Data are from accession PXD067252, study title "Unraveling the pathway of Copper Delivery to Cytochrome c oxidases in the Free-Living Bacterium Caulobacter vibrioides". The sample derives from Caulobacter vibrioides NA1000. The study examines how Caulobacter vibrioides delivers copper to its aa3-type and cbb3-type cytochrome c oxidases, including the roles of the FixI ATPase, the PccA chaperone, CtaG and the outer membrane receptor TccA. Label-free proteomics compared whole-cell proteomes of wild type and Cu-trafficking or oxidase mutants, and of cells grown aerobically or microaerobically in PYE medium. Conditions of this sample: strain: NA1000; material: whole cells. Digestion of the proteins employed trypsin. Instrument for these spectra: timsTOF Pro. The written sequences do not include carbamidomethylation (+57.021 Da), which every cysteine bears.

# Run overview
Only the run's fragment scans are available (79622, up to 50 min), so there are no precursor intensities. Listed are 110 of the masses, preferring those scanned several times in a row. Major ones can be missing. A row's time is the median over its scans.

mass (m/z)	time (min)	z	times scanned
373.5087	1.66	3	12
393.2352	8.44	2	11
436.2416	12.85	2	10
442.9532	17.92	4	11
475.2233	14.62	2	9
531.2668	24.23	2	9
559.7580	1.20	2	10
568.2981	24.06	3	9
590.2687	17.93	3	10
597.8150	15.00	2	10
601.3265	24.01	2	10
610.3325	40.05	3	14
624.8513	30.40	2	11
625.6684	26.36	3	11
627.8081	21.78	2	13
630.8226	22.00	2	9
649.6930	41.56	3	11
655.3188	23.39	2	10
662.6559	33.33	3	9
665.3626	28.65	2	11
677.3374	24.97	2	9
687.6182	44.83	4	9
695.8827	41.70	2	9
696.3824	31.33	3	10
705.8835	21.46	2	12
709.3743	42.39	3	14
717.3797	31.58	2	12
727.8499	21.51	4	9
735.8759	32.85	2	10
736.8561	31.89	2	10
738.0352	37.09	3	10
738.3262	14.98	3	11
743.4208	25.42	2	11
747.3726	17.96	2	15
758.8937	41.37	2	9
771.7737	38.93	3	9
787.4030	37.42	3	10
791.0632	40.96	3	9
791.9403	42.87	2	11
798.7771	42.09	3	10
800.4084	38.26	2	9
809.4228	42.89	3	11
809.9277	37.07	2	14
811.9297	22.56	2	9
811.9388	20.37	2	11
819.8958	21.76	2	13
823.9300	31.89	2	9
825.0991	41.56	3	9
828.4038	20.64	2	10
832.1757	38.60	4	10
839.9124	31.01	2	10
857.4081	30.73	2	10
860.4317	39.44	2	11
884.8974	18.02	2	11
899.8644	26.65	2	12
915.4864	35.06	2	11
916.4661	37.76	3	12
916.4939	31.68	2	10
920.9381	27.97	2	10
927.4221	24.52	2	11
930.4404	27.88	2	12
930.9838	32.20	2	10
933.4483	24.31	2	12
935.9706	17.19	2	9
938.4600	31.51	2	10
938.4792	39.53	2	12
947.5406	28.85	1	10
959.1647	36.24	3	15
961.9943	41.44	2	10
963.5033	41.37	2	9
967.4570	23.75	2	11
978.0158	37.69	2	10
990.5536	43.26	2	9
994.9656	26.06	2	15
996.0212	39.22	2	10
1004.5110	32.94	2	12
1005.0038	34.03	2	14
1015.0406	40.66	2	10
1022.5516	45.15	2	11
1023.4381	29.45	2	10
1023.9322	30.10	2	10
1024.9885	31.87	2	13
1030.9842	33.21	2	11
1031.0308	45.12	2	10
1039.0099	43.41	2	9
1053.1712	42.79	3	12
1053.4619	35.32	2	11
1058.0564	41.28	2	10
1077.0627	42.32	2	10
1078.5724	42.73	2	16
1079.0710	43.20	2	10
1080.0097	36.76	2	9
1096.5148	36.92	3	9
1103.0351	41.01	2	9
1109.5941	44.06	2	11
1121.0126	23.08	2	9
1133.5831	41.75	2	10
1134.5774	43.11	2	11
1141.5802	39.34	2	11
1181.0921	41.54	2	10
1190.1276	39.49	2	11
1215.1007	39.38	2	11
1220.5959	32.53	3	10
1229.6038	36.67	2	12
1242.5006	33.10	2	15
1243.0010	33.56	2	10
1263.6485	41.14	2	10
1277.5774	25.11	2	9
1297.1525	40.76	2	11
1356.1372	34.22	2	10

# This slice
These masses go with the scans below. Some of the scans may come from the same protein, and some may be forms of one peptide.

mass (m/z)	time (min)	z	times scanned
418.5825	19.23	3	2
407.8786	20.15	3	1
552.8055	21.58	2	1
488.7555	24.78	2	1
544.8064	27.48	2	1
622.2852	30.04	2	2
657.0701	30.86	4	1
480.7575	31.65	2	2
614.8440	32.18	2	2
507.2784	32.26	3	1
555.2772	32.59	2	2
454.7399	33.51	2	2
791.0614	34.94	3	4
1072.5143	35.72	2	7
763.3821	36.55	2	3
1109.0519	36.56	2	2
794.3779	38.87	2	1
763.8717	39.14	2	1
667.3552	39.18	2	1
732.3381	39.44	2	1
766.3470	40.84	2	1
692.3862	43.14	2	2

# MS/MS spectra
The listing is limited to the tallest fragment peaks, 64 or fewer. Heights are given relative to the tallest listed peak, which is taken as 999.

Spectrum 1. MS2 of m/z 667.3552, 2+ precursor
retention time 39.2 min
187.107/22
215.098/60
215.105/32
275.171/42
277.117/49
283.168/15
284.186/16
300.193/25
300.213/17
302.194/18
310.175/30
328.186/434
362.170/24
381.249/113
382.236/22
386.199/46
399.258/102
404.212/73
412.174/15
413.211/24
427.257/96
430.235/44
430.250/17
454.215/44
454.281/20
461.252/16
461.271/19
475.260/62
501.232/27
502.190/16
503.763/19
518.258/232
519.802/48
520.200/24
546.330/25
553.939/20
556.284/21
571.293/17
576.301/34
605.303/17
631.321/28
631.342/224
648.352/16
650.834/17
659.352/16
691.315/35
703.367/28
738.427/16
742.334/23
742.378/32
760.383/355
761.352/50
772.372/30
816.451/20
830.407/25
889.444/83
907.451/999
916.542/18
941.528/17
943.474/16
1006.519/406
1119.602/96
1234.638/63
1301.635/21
Assignments:
  275.171 y3
  404.212 y4
  518.258 y5
  631.342 y6
  760.383 y7
  907.451 y8
  1006.519 y9
  503.763 y9(2+)
  1119.602 y10
  1234.638 y11
  215.105 b2
  328.186 b3
  427.257 b4
  703.367 b6
  816.451 b7
  386.199 y4-H2O
  501.232 y5-NH3
  742.378 y7-H2O
  889.444 y8-H2O
  310.175 b3-H2O
  187.107 a2
  300.193 a3
  399.258 a4
  277.117 internal-FE
Likeliest peptide: VDLVFEINEGAK, firm
Protein: Outer membrane protein assembly factor BamA (bamA, A0A0H3C9L0)

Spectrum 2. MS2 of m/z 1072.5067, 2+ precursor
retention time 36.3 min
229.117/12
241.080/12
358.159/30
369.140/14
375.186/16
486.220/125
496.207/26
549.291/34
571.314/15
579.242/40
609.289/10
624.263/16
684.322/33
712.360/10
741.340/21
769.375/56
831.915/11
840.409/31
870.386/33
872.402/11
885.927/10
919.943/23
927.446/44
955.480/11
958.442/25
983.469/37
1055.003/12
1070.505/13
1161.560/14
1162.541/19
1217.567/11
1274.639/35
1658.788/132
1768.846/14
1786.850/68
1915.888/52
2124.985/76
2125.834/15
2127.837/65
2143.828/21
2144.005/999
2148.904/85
Assignments:
  549.291 y5
  712.360 y6
  769.375 y7
  840.409 y8
  927.446 y9
  1161.560 y11
  1274.639 y12
  1658.788 y16
  1786.850 y17
  1915.888 y18
  958.442 y18(2+)
  229.117 b2
  358.159 b3
  486.220 b4
  684.322 b6
  741.340 b7
  870.386 b8
  983.469 b9
  1070.505 b10
  1217.567 b11
  1768.846 y17-H2O
  955.480 a9
  2144.005 parent
Likeliest peptide: VEEQPTGELSFSAGYSSIDK, firm
Protein: Outer membrane protein assembly factor BamA (bamA, A0A0H3C9L0)

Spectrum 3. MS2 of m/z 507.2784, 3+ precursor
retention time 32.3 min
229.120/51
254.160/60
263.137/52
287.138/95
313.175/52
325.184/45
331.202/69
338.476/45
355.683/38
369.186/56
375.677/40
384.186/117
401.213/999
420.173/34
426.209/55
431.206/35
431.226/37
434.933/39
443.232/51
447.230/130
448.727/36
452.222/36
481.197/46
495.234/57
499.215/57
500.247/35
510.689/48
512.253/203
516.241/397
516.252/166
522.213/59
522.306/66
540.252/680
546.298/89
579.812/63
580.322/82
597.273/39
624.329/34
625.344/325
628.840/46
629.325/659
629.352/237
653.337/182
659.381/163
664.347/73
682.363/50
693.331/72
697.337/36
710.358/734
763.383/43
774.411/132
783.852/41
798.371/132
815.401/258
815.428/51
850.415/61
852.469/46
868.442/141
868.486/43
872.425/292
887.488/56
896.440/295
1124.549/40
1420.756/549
Assignments:
  447.230 y4
  546.298 y5
  659.381 y6
  774.411 y7
  887.488 y8
  522.306 y9(2+)
  579.812 y10(2+)
  629.352 y11(2+)
  1420.756 y12
  263.137 b2
  431.226 b7(2+)
  664.347 b12-H2O(2+)
Likeliest peptide: VYVDRIDIVGNTR, firm
Protein: Outer membrane protein assembly factor BamA (bamA, A0A0H3C9L0)

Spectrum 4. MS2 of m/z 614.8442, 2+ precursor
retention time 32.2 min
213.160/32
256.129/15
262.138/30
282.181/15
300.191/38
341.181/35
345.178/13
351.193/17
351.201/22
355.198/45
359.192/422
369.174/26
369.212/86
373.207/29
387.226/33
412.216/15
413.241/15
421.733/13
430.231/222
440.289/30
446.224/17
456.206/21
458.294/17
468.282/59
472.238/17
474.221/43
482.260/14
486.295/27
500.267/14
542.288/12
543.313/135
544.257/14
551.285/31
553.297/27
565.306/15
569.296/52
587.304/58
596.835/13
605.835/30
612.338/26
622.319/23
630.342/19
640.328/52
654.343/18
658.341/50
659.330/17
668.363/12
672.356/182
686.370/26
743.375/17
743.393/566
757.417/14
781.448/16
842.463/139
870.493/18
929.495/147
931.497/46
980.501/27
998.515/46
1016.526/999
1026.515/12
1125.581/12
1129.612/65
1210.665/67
Assignments:
  262.138 y2
  359.192 y3
  430.231 y4
  543.313 y5
  672.356 y6
  743.393 y7
  842.463 y8
  421.733 y8(2+)
  929.495 y9
  1016.526 y10
  1129.612 y11
  565.306 y11(2+)
  213.160 b2
  300.191 b3
  387.226 b4
  486.295 b5
  686.370 b7
  870.493 b9
  341.181 y3-H2O
  412.216 y4-H2O
  654.343 y6-H2O
  998.515 y10-H2O
  282.181 b3-H2O
  369.212 b4-H2O
  468.282 b5-H2O
  668.363 b7-H2O
  781.448 b8-H2O
  605.835 parent-H2O(2+)
  345.178 internal-SSVA
  413.241 internal-VAEL
Likeliest peptide: VISSVAELAPDK, firm
Protein: Outer membrane protein assembly factor BamA (bamA, A0A0H3C9L0)

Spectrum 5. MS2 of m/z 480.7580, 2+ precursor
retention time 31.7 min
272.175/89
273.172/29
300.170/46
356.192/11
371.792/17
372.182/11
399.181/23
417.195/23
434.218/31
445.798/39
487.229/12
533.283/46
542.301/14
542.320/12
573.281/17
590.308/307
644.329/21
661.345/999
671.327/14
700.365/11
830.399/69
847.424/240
Assignments:
  434.218 y3
  533.283 y4
  590.308 y5
  661.345 y6
  847.424 y7
  300.170 b2
  417.195 y3-NH3
  573.281 y5-NH3
  830.399 y7-NH3
  272.175 a2
  356.192 internal-AGVQ
Likeliest peptide: IWAGVQMR, firm
Protein: NADH-quinone oxidoreductase subunit H (nuoH, Q9A6Y1)

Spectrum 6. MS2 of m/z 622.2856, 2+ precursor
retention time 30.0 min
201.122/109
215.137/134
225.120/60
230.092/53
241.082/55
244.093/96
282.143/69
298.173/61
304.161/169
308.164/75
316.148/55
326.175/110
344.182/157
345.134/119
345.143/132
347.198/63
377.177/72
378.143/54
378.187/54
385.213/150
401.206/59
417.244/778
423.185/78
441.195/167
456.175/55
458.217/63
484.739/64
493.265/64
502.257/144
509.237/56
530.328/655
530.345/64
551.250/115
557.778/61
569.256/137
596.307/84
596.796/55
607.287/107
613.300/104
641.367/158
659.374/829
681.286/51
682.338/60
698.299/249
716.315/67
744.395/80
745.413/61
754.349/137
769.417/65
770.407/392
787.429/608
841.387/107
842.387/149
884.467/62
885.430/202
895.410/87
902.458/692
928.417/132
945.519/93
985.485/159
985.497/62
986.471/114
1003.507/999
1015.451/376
Assignments:
  607.287 y6
  754.349 y7
  841.387 y8
  928.417 y9
  1015.451 y10
  316.148 b3
  201.122 a2
Likeliest peptide: DISSSFNSMGAK, good
Protein: Outer membrane protein assembly factor BamA (bamA, A0A0H3C9L0)

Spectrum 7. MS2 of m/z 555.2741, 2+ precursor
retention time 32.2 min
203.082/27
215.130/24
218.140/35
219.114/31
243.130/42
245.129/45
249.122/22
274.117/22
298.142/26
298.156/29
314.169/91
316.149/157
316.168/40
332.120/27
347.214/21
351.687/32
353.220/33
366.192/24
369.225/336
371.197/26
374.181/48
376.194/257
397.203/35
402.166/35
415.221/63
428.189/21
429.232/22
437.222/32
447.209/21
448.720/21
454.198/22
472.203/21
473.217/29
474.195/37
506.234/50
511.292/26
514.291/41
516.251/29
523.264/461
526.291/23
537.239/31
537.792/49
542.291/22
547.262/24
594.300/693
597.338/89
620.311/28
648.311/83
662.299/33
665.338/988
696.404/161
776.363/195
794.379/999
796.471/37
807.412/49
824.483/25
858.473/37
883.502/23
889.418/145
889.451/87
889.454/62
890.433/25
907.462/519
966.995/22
Assignments:
  376.194 y3
  523.264 y4
  594.300 y5
  665.338 y6
  794.379 y7
  907.462 y8
  203.082 b2
  316.168 b3
  516.251 b5
  506.234 y4-NH3
  648.311 y6-NH3
  776.363 y7-H2O
  889.454 y8-H2O
  890.433 y8-NH3
  298.156 b3-H2O
  219.114 internal-AF
  314.169 internal-LEA
Likeliest peptide: AMLEAAFSNR, firm
Protein: Aspartate aminotransferase (CCNA_00775, A0A0H3C4K9)
Likely co-fragmented peptide: TDVVVIDPPR/2 at m/z 555.81, with b3 316.149, y3 369.225, b4 415.221, b5 514.291, y5 597.338, y6 696.404

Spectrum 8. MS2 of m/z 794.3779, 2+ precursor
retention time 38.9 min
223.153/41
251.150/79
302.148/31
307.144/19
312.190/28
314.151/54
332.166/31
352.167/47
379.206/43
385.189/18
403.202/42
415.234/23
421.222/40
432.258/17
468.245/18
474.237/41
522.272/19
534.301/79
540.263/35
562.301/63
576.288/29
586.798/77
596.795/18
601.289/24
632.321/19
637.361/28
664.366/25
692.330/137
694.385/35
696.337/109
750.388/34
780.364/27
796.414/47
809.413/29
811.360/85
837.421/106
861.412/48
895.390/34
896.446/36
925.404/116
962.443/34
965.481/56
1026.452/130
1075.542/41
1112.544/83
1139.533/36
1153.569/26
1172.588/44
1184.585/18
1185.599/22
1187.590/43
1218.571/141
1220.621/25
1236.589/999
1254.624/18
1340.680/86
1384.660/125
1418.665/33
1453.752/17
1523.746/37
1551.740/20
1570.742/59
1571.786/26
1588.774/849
Assignments:
  522.272 y4
  696.337 y6
  811.360 y7
  925.404 y8
  1026.452 y9
  1139.533 y10
  1236.589 y11
  692.330 y12(2+)
  352.167 b3
  562.301 b5
  861.412 y8-CH4SO
  1075.542 y10-CH4SO
  1172.588 y11-CH4SO
  1218.571 y11-H2O
  302.148 internal-GFP
  312.190 internal-PLT
  415.234 internal-GFPL
Likeliest peptide: FGFPLTNDSSM(ox)SLR, firm
Protein: Outer membrane protein assembly factor BamA (bamA, A0A0H3C9L0)
Likely co-fragmented peptide: MSLAAFQSNTGVGFR/2 at m/z 793.39, with b3 332.166, y3 379.206, b4 403.202, b5 474.237, y7 750.388, y8 837.421, y9 965.481, y10 1112.544, y12 1254.624

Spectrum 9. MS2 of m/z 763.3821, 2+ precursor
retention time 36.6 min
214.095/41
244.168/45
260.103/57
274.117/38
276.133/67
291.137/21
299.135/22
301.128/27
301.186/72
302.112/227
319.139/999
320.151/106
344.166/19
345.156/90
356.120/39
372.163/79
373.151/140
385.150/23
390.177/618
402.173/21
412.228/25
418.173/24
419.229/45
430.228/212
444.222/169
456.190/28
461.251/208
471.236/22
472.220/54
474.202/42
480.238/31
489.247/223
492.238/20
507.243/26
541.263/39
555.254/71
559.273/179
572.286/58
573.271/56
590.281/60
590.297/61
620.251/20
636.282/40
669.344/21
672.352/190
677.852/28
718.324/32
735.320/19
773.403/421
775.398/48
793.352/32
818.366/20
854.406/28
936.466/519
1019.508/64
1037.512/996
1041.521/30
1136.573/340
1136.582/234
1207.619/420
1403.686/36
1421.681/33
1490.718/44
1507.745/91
Assignments:
  244.168 y2
  301.186 y3
  430.228 y4
  559.273 y5
  672.352 y6
  773.403 y7
  936.466 y8
  1037.512 y9
  1136.582 y10
  1207.619 y11
  677.852 y12(2+)
  319.139 b3
  390.177 b4
  489.247 b5
  590.297 b6
  854.406 b8
  541.263 y5-H2O
  1019.508 y9-H2O
  669.344 y12-NH3(2+)
  301.128 b3-H2O
  302.112 b3-NH3
  372.163 b4-H2O
  373.151 b4-NH3
  471.236 b5-H2O
  472.220 b5-NH3
  572.286 b6-H2O
  573.271 b6-NH3
  461.251 a5
  276.133 internal-GFA
  419.229 internal-FAVT
  507.243 internal-YTLE
Likeliest peptide: NGFAVTYTLEEGPK, firm
Protein: Outer membrane protein assembly factor BamA (bamA, A0A0H3C9L0)

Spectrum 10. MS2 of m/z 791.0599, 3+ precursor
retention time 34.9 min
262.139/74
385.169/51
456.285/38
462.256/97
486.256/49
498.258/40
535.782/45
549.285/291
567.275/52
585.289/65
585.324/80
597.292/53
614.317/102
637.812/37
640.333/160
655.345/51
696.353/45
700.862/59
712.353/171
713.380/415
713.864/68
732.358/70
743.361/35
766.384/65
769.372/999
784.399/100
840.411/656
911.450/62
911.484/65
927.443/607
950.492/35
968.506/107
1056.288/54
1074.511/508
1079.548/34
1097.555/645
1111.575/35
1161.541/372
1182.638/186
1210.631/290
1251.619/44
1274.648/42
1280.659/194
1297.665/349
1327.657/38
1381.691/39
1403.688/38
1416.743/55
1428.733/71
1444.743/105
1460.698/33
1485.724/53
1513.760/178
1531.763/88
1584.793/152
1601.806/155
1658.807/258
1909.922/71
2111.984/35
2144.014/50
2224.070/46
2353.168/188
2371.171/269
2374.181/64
Relative to scan 2, the neutral mass is about 227.16 Da heavier. The peaks in common include scan 2's y5, y6, y7, y8, y9, y11, y12 and y16. Shifted by that mass: scan 2's b2 to 456.285 (b4 here), b3 to 585.324 (b5 here), b4 to 713.380 (b6 here), b6 to 911.484 (b8 here), b7 to 968.506 (b9 here).
Assignments:
  262.139 y2
  462.256 y4
  549.285 y5
  712.353 y6
  769.372 y7
  840.411 y8
  927.443 y9
  1074.511 y10
  1161.541 y11
  1274.648 y12
  637.812 y12(2+)
  1403.688 y13
  1460.698 y14
  1658.807 y16
  2144.014 y20
  456.285 b4
  585.324 b5
  713.380 b6
  911.484 b8
  968.506 b9
  1097.555 b10
  1210.631 b11
  1297.665 b12
  1444.743 b13
  1531.763 b14
  766.384 b14(2+)
  1909.922 b18
  696.353 b6-NH3
  950.492 b9-H2O
  1079.548 b10-H2O
  1280.659 b12-NH3
  640.333 b12-H2O(2+)
  713.864 b13-H2O(2+)
  1513.760 b14-H2O
  1584.793 b15-H2O
  1182.638 a11
  1416.743 a13
  2371.171 parent
  385.169 internal-PTGE
  486.256 internal-KVEE
  498.258 internal-PTGEL
  585.289 internal-PTGELS
Likeliest peptide: VKVEEQPTGELSFSAGYSSIDK, firm
Protein: Outer membrane protein assembly factor BamA (bamA, A0A0H3C9L0)

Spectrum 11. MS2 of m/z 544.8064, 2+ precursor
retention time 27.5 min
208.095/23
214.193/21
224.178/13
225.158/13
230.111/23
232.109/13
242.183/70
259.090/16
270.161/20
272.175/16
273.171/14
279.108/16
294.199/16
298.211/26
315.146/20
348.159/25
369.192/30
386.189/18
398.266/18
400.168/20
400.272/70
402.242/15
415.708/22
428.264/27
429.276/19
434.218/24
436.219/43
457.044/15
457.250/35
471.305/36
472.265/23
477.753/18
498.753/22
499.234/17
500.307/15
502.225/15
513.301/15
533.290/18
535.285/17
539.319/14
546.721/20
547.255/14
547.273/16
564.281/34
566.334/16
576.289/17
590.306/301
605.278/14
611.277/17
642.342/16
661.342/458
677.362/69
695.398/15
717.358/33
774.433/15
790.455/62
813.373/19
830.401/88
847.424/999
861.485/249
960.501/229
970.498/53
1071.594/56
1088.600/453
Compared with scan 5, the neutral mass is about 128.10 Da heavier. Shared peaks include scan 5's y3, y4, y5, y6 and y7. Shifted by that mass: scan 5's b2 to 428.264 (b3 here).
Assignments:
  434.218 y3
  533.290 y4
  590.306 y5
  661.342 y6
  847.424 y7
  960.501 y8
  242.183 b2
  428.264 b3
  830.401 y7-NH3
  415.708 y7-NH3(2+)
  224.178 b2-H2O
  225.158 b2-NH3
  214.193 a2
  400.272 a3
  1088.600 parent
  315.146 internal-WAG
Likeliest peptide: KIWAGVQMR, firm
Protein: NADH-quinone oxidoreductase subunit H (nuoH, Q9A6Y1)
Likely co-fragmented peptide: TQALIQASMK/2 at m/z 545.80, with b2 230.111, y4 436.219, y5 564.281, y6 677.362, y8 861.485

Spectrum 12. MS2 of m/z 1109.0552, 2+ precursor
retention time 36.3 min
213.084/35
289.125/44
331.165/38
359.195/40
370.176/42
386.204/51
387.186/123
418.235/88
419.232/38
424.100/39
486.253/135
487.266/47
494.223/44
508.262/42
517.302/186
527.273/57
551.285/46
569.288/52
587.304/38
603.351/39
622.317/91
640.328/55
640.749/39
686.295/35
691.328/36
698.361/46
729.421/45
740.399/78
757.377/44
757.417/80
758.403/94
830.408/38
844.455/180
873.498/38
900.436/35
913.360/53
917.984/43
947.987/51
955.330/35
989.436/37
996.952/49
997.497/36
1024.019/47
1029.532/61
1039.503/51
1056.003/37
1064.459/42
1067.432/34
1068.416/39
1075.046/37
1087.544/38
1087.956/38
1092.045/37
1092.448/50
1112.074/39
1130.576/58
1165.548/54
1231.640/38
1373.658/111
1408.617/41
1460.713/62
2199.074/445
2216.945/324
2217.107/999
Assignments:
  418.235 y4
  517.302 y5
  844.455 y8
  1029.532 y10
  1130.576 y11
  1231.640 y12
  1460.713 y14
  387.186 b4
  486.253 b5
  587.304 b6
  757.417 b8
  1087.544 b11
  1373.658 b14
  213.084 b2-H2O
  569.288 b6-H2O
  640.328 b7-H2O
  359.195 a4
  729.421 a8
  2217.107 parent
Likeliest peptide: TEGVVTAVDNTTGQPMVVVDGK, good
Protein: Basal-body rod modification protein FlgD (flgD, A0A0H3C6U8)

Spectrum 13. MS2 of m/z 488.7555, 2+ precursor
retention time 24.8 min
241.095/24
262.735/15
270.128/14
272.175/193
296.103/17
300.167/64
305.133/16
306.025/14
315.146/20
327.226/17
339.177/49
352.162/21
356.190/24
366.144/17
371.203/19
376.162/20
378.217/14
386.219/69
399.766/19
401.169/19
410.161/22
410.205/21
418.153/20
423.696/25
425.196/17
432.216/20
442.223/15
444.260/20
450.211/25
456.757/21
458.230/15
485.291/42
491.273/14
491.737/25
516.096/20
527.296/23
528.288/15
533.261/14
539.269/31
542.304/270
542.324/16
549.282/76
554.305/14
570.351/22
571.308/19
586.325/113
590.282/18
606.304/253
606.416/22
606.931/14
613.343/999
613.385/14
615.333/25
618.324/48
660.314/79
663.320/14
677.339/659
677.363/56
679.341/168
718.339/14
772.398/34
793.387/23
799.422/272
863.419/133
Against scan 5, the neutral mass is about 16.00 Da heavier. The peaks in common include scan 5's b2. Shifted by that mass: scan 5's y3 to 450.211, y4 to 549.282, y5 to 606.304, y6 to 677.339, y7 to 863.419.
Assignments:
  450.211 y3
  549.282 y4
  606.304 y5
  677.339 y6
  339.177 y6(2+)
  863.419 y7
  432.216 y7(2+)
  300.167 b2
  371.203 b3
  527.296 b5
  305.133 y2-NH3
  542.304 y5-CH4SO
  613.343 y6-CH4SO
  660.314 y6-NH3
  799.422 y7-CH4SO
  423.696 y7-NH3(2+)
  272.175 a2
  456.757 parent-CH4SO(2+)
  315.146 internal-WAG
  356.190 internal-AGVQ
Likeliest peptide: IWAGVQM(ox)R, firm
Protein: NADH-quinone oxidoreductase subunit H (nuoH, Q9A6Y1)

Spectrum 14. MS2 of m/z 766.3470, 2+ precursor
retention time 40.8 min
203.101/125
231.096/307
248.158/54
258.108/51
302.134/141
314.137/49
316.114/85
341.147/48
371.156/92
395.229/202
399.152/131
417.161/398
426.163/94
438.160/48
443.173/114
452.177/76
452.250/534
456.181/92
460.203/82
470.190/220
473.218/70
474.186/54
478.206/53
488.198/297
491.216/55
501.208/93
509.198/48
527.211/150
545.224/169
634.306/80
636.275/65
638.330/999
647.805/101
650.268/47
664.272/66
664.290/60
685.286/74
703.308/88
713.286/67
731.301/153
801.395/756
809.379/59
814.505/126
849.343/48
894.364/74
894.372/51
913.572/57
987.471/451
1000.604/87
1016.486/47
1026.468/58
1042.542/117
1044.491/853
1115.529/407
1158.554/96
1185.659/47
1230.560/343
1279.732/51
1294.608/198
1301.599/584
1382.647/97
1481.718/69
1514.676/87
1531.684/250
Assignments:
  248.158 y2
  395.229 y3
  452.250 y4
  638.330 y5
  801.395 y6
  987.471 y7
  1044.491 y8
  1115.529 y9
  1230.560 y10
  1301.599 y11
  231.096 b2
  302.134 b3
  417.161 b4
  488.198 b5
  545.224 b6
  731.301 b7
  894.364 b8
  399.152 b4-H2O
  470.190 b5-H2O
  527.211 b6-H2O
  713.286 b7-H2O
  203.101 a2
  460.203 a5
  703.308 a7
  1531.684 parent
  258.108 internal-ADA
  316.114 internal-EAD
  478.206 internal-AGWY
Likeliest peptide: TEADAGWYWGFTK, firm
Protein: Outer membrane protein assembly factor BamA (bamA, A0A0H3C9L0)
Likely co-fragmented peptide: ITAWTGDRDAAHSVEAAIALVK/3 at m/z 765.74, with y8 814.505, y9 913.572, y10 1000.604, b11 1158.554, y13 1279.732, b13 1382.647, b14 1481.718

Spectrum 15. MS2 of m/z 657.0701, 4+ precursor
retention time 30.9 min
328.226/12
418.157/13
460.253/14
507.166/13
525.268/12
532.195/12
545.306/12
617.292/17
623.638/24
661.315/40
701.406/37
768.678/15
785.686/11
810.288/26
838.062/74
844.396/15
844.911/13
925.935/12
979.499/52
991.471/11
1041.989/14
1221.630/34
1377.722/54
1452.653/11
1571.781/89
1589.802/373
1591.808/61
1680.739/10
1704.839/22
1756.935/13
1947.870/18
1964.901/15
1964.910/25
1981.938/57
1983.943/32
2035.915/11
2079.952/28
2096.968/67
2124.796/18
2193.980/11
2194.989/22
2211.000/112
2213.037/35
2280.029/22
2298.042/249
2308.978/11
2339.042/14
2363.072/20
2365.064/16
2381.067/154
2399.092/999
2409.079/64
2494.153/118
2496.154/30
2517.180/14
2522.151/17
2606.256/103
Assignments:
  545.306 y4
  701.406 y5
  979.499 y7
  1221.630 y9
  1377.722 y10
  1589.802 y12
  1704.839 y13
  1981.938 y15
  991.471 y15(2+)
  661.315 y15(3+)
  2096.968 y16
  2211.000 y17
  2298.042 y18
  2399.092 y19
  838.062 y20(3+)
  328.226 b3
  1571.781 y12-H2O
  844.396 y13-NH3(2+)
  925.935 y14-NH3(2+)
  1964.910 y15-NH3
  2079.952 y16-NH3
  2193.980 y17-NH3
  2280.029 y18-H2O
  2381.067 y19-H2O
  2494.153 y20-H2O
  418.157 internal-TSND
  2194.989 y17-NH3 M+1
Likeliest peptide: ILTSNDNYDPDRIEYDREQLR, firm
Protein: Outer membrane protein assembly factor BamA (bamA, A0A0H3C9L0)

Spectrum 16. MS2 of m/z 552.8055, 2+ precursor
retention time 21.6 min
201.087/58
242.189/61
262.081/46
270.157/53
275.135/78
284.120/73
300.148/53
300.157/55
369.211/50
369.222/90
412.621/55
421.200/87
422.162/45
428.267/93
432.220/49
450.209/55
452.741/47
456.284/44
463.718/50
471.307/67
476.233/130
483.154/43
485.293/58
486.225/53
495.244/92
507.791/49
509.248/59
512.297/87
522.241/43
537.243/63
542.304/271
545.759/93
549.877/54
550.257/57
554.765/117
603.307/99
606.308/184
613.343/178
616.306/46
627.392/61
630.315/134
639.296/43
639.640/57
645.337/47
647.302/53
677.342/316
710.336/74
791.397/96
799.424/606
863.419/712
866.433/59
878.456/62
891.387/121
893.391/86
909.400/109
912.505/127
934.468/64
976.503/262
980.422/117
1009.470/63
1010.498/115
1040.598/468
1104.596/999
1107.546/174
Against scan 11, the neutral mass is about 16.00 Da heavier. Shared peaks include scan 11's b2 and b3. Moved by the same mass: that scan's y3 to 450.209, y5 to 606.308, y6 to 677.342, y7 to 863.419, y8 to 976.503.
Assignments:
  450.209 y3
  606.308 y5
  677.342 y6
  863.419 y7
  432.220 y7(2+)
  976.503 y8
  242.189 b2
  428.267 b3
  542.304 y5-CH4SO
  613.343 y6-CH4SO
  799.424 y7-CH4SO
  912.505 y8-CH4SO
  270.157 b5-NH3(2+)
  1104.596 parent
Likeliest peptide: KIWAGVQM(ox)R, firm
Protein: NADH-quinone oxidoreductase subunit H (nuoH, Q9A6Y1)

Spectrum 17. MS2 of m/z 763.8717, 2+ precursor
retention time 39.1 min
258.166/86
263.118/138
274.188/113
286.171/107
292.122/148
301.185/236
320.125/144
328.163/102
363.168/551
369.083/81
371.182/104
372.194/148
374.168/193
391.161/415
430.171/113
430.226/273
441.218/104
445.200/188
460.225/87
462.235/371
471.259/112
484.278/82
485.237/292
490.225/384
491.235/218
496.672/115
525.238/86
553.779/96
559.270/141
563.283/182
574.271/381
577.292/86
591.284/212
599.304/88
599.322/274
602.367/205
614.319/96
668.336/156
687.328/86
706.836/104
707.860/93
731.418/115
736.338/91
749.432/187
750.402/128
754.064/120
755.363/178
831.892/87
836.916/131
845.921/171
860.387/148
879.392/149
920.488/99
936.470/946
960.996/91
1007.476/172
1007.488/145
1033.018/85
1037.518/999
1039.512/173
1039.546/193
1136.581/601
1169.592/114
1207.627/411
Compared with scan 9, the neutral mass is about 0.98 Da heavier. Shared peaks include that scan's y3, y4, y5, y8, y9, y10 and y11. Moved by the same mass: scan 9's b3 to 320.125, b4 to 391.161, b5 to 490.225, b6 to 591.284.
Assignments:
  301.185 y3
  430.226 y4
  559.270 y5
  936.470 y8
  1037.518 y9
  1136.581 y10
  1207.627 y11
  320.125 b3
  391.161 b4
  490.225 b5
  591.284 b6
  460.225 y8-NH3(2+)
  736.338 b7-H2O
  363.168 a4
  462.235 a5
  563.283 a6
  755.363 parent-NH3(2+)
Likeliest peptide: N(deam)GFAVTYTLEEGPK, good
Protein: Outer membrane protein assembly factor BamA (bamA, A0A0H3C9L0)

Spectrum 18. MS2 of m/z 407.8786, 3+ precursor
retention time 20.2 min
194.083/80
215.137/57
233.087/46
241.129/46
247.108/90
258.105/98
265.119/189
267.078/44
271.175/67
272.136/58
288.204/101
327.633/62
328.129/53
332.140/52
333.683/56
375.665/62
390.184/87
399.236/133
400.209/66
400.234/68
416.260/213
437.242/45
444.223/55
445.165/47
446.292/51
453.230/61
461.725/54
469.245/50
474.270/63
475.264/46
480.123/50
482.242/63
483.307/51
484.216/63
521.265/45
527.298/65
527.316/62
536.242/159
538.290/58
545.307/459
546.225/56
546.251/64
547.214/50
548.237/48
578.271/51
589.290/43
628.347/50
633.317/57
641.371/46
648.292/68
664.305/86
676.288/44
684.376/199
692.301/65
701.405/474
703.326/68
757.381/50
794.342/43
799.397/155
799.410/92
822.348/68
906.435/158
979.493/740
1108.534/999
Relative to scan 15, the neutral mass is about 1403.64 Da lighter. The peaks in common include that scan's y4, y5 and y7.
Assignments:
  288.204 y2
  416.260 y3
  545.307 y4
  701.405 y5
  979.493 y7
  1108.534 y8
  271.175 y2-NH3
  399.236 y3-NH3
  527.298 y4-H2O
  684.376 y5-NH3
  799.410 y6-NH3
  400.209 y6-NH3(2+)
  546.251 y8-NH3(2+)
  215.137 a2
  272.136 internal-DR
Likeliest peptide: IEYDREQLR, firm
Protein: Outer membrane protein assembly factor BamA (bamA, A0A0H3C9L0)

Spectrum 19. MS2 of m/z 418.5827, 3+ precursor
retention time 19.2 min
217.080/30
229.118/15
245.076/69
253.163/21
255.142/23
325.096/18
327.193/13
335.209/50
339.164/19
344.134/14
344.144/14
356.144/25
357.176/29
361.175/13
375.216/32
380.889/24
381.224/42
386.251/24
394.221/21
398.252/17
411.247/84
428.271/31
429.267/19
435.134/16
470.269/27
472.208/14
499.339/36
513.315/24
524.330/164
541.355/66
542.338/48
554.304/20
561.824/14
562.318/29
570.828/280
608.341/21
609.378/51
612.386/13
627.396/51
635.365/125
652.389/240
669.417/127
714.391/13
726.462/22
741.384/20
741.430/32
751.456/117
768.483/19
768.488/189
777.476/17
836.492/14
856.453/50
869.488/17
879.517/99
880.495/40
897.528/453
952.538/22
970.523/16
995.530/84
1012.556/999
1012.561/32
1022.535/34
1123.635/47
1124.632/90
Assignments:
  428.271 y3
  541.355 y4
  669.417 y5
  335.209 y5(2+)
  768.483 y6
  897.528 y7
  1012.556 y8
  570.828 y9(2+)
  380.889 y9(3+)
  255.142 y2-NH3
  411.247 y3-NH3
  524.330 y4-NH3
  652.389 y5-NH3
  751.456 y6-NH3
  879.517 y7-H2O
  880.495 y7-NH3
  995.530 y8-NH3
  1123.635 y9-NH3
  561.824 y9-H2O(2+)
  562.318 y9-NH3(2+)
  217.080 internal-DE-CO
  229.118 internal-EV
  245.076 internal-DE
  339.164 internal-EVQ-H2O
  344.144 internal-DEV
  357.176 internal-EVQ
  398.252 internal-QIR
Likeliest peptide: LKDEVQIRPR, firm
Protein: Outer membrane protein assembly factor BamA (bamA, A0A0H3C9L0)

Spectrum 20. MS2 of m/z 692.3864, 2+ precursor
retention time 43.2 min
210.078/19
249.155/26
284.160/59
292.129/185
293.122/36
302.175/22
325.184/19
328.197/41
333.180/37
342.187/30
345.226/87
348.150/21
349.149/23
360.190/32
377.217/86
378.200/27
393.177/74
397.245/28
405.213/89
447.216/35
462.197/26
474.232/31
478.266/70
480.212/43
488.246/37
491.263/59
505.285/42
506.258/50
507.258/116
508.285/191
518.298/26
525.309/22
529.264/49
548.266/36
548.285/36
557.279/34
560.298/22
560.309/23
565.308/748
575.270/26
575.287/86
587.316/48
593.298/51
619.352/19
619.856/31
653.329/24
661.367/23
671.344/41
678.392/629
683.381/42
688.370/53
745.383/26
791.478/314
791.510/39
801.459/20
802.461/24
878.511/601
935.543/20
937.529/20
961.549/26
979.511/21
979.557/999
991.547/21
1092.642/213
Assignments:
  345.226 y3
  508.285 y4
  565.308 y5
  678.392 y6
  791.478 y7
  878.511 y8
  979.557 y9
  1092.642 y10
  292.129 b3
  405.213 b4
  506.258 b5
  593.298 b6
  328.197 y3-NH3
  491.263 y4-NH3
  548.285 y5-NH3
  661.367 y6-NH3
  961.549 y9-H2O
  619.352 y11-H2O(2+)
  488.246 b5-H2O
  575.287 b6-H2O
  688.370 b7-H2O
  801.459 b8-H2O
  377.217 a4
  478.266 a5
  683.381 parent-H2O(2+)
  360.190 internal-YIT-H2O
  378.200 internal-YIT
Likeliest peptide: GAYITSLIGYGLR, firm
Protein: Outer membrane protein assembly factor BamA (bamA, A0A0H3C9L0)

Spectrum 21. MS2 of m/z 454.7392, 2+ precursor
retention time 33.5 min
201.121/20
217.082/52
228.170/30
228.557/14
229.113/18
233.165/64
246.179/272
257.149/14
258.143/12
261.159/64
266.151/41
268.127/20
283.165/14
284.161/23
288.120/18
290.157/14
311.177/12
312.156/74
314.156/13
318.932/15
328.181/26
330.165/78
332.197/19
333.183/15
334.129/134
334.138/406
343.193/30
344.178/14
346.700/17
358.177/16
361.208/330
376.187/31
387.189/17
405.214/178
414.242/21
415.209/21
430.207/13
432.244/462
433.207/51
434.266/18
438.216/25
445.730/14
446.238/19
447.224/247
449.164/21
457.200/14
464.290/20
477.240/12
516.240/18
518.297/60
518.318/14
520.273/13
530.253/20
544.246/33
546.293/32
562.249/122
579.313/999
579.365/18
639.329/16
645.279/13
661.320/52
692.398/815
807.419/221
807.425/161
Assignments:
  246.179 y2
  361.208 y3
  432.244 y4
  579.313 y5
  290.157 y5(2+)
  692.398 y6
  346.700 y6(2+)
  807.425 y7
  217.082 b2
  330.165 b3
  477.240 b4
  228.170 y2-H2O
  343.193 y3-H2O
  344.178 y3-NH3
  312.156 b3-H2O
  530.253 b5-H2O
  645.279 b6-H2O
  445.730 parent-H2O(2+)
  233.165 internal-LF-CO
  261.159 internal-LF
  332.197 internal-LFA
  334.138 internal-FAD
  376.187 internal-DLF
  433.207 internal-FADV
  447.224 internal-DLFA
Likeliest peptide: TDLFADVK, firm
Protein: Outer membrane protein assembly factor BamA (bamA, A0A0H3C9L0)

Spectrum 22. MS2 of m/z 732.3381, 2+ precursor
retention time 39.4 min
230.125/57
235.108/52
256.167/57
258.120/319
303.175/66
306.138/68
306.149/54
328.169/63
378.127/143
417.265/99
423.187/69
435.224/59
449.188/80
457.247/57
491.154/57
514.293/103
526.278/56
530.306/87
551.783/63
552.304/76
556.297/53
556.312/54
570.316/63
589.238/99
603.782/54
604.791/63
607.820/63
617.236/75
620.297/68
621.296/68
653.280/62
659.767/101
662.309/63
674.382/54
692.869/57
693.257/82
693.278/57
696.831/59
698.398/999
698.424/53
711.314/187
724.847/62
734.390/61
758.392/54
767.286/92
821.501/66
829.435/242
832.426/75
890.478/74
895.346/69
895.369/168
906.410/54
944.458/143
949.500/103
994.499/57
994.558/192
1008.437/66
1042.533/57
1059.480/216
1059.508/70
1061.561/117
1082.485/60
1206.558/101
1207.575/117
Assignments:
  303.175 y2
  530.306 y4
  698.398 y6
  829.435 y7
  944.458 y8
  1059.480 y9
  1206.558 y10
  603.782 y10(2+)
  696.831 y11(2+)
  258.120 b2
  617.236 b5-H2O
  230.125 a2
  378.127 internal-FDD
Likeliest peptide: AWFDDMPANLQR, firm
Protein: Aspartate aminotransferase (CCNA_00775, A0A0H3C4K9)

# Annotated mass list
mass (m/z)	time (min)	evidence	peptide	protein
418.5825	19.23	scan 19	LKDEVQIRPR	bamA
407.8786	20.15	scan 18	IEYDREQLR	bamA
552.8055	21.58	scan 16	KIWAGVQM(ox)R	nuoH
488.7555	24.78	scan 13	IWAGVQM(ox)R	nuoH
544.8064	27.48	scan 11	KIWAGVQMR	nuoH
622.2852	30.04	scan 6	DISSSFNSMGAK	bamA
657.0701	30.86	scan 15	ILTSNDNYDPDRIEYDREQLR	bamA
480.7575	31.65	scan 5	IWAGVQMR	nuoH
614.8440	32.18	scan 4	VISSVAELAPDK	bamA
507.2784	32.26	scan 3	VYVDRIDIVGNTR	bamA
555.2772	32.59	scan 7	AMLEAAFSNR	Aspartate aminotransferase (A0A0H3C4K9)
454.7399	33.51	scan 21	TDLFADVK	bamA
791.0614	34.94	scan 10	VKVEEQPTGELSFSAGYSSIDK	bamA
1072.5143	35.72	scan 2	VEEQPTGELSFSAGYSSIDK	bamA
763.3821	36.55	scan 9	NGFAVTYTLEEGPK	bamA
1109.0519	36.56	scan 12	TEGVVTAVDNTTGQPMVVVDGK	flgD
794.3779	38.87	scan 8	FGFPLTNDSSM(ox)SLR	bamA
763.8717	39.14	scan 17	N(deam)GFAVTYTLEEGPK	bamA
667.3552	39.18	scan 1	VDLVFEINEGAK	bamA
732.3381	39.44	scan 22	AWFDDMPANLQR	Aspartate aminotransferase (A0A0H3C4K9)
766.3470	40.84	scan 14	TEADAGWYWGFTK	bamA
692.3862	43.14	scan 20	GAYITSLIGYGLR	bamA

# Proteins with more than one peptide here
- Scans 1, 2, 3, 4, 6, 8, 9, 10, 14, 15, 17, 18, 19, 20 and 21: 14 peptides of Outer membrane protein assembly factor BamA (bamA, A0A0H3C9L0). These scans cover residues 87-94, 128-137, 178-189, 222-242, 255-280, 363-375, 431-452, 528-541, 570-582, 616-628 and 674-685 of its 787 residues.
- Scans 5, 11, 13 and 16: 2 peptides of NADH-quinone oxidoreductase subunit H (nuoH, Q9A6Y1). These scans cover residues 40-48 of its 356 residues.
- Scans 7 and 22: 2 peptides of Aspartate aminotransferase (CCNA_00775, A0A0H3C4K9). These scans cover residues 148-157 and 280-291 of its 385 residues.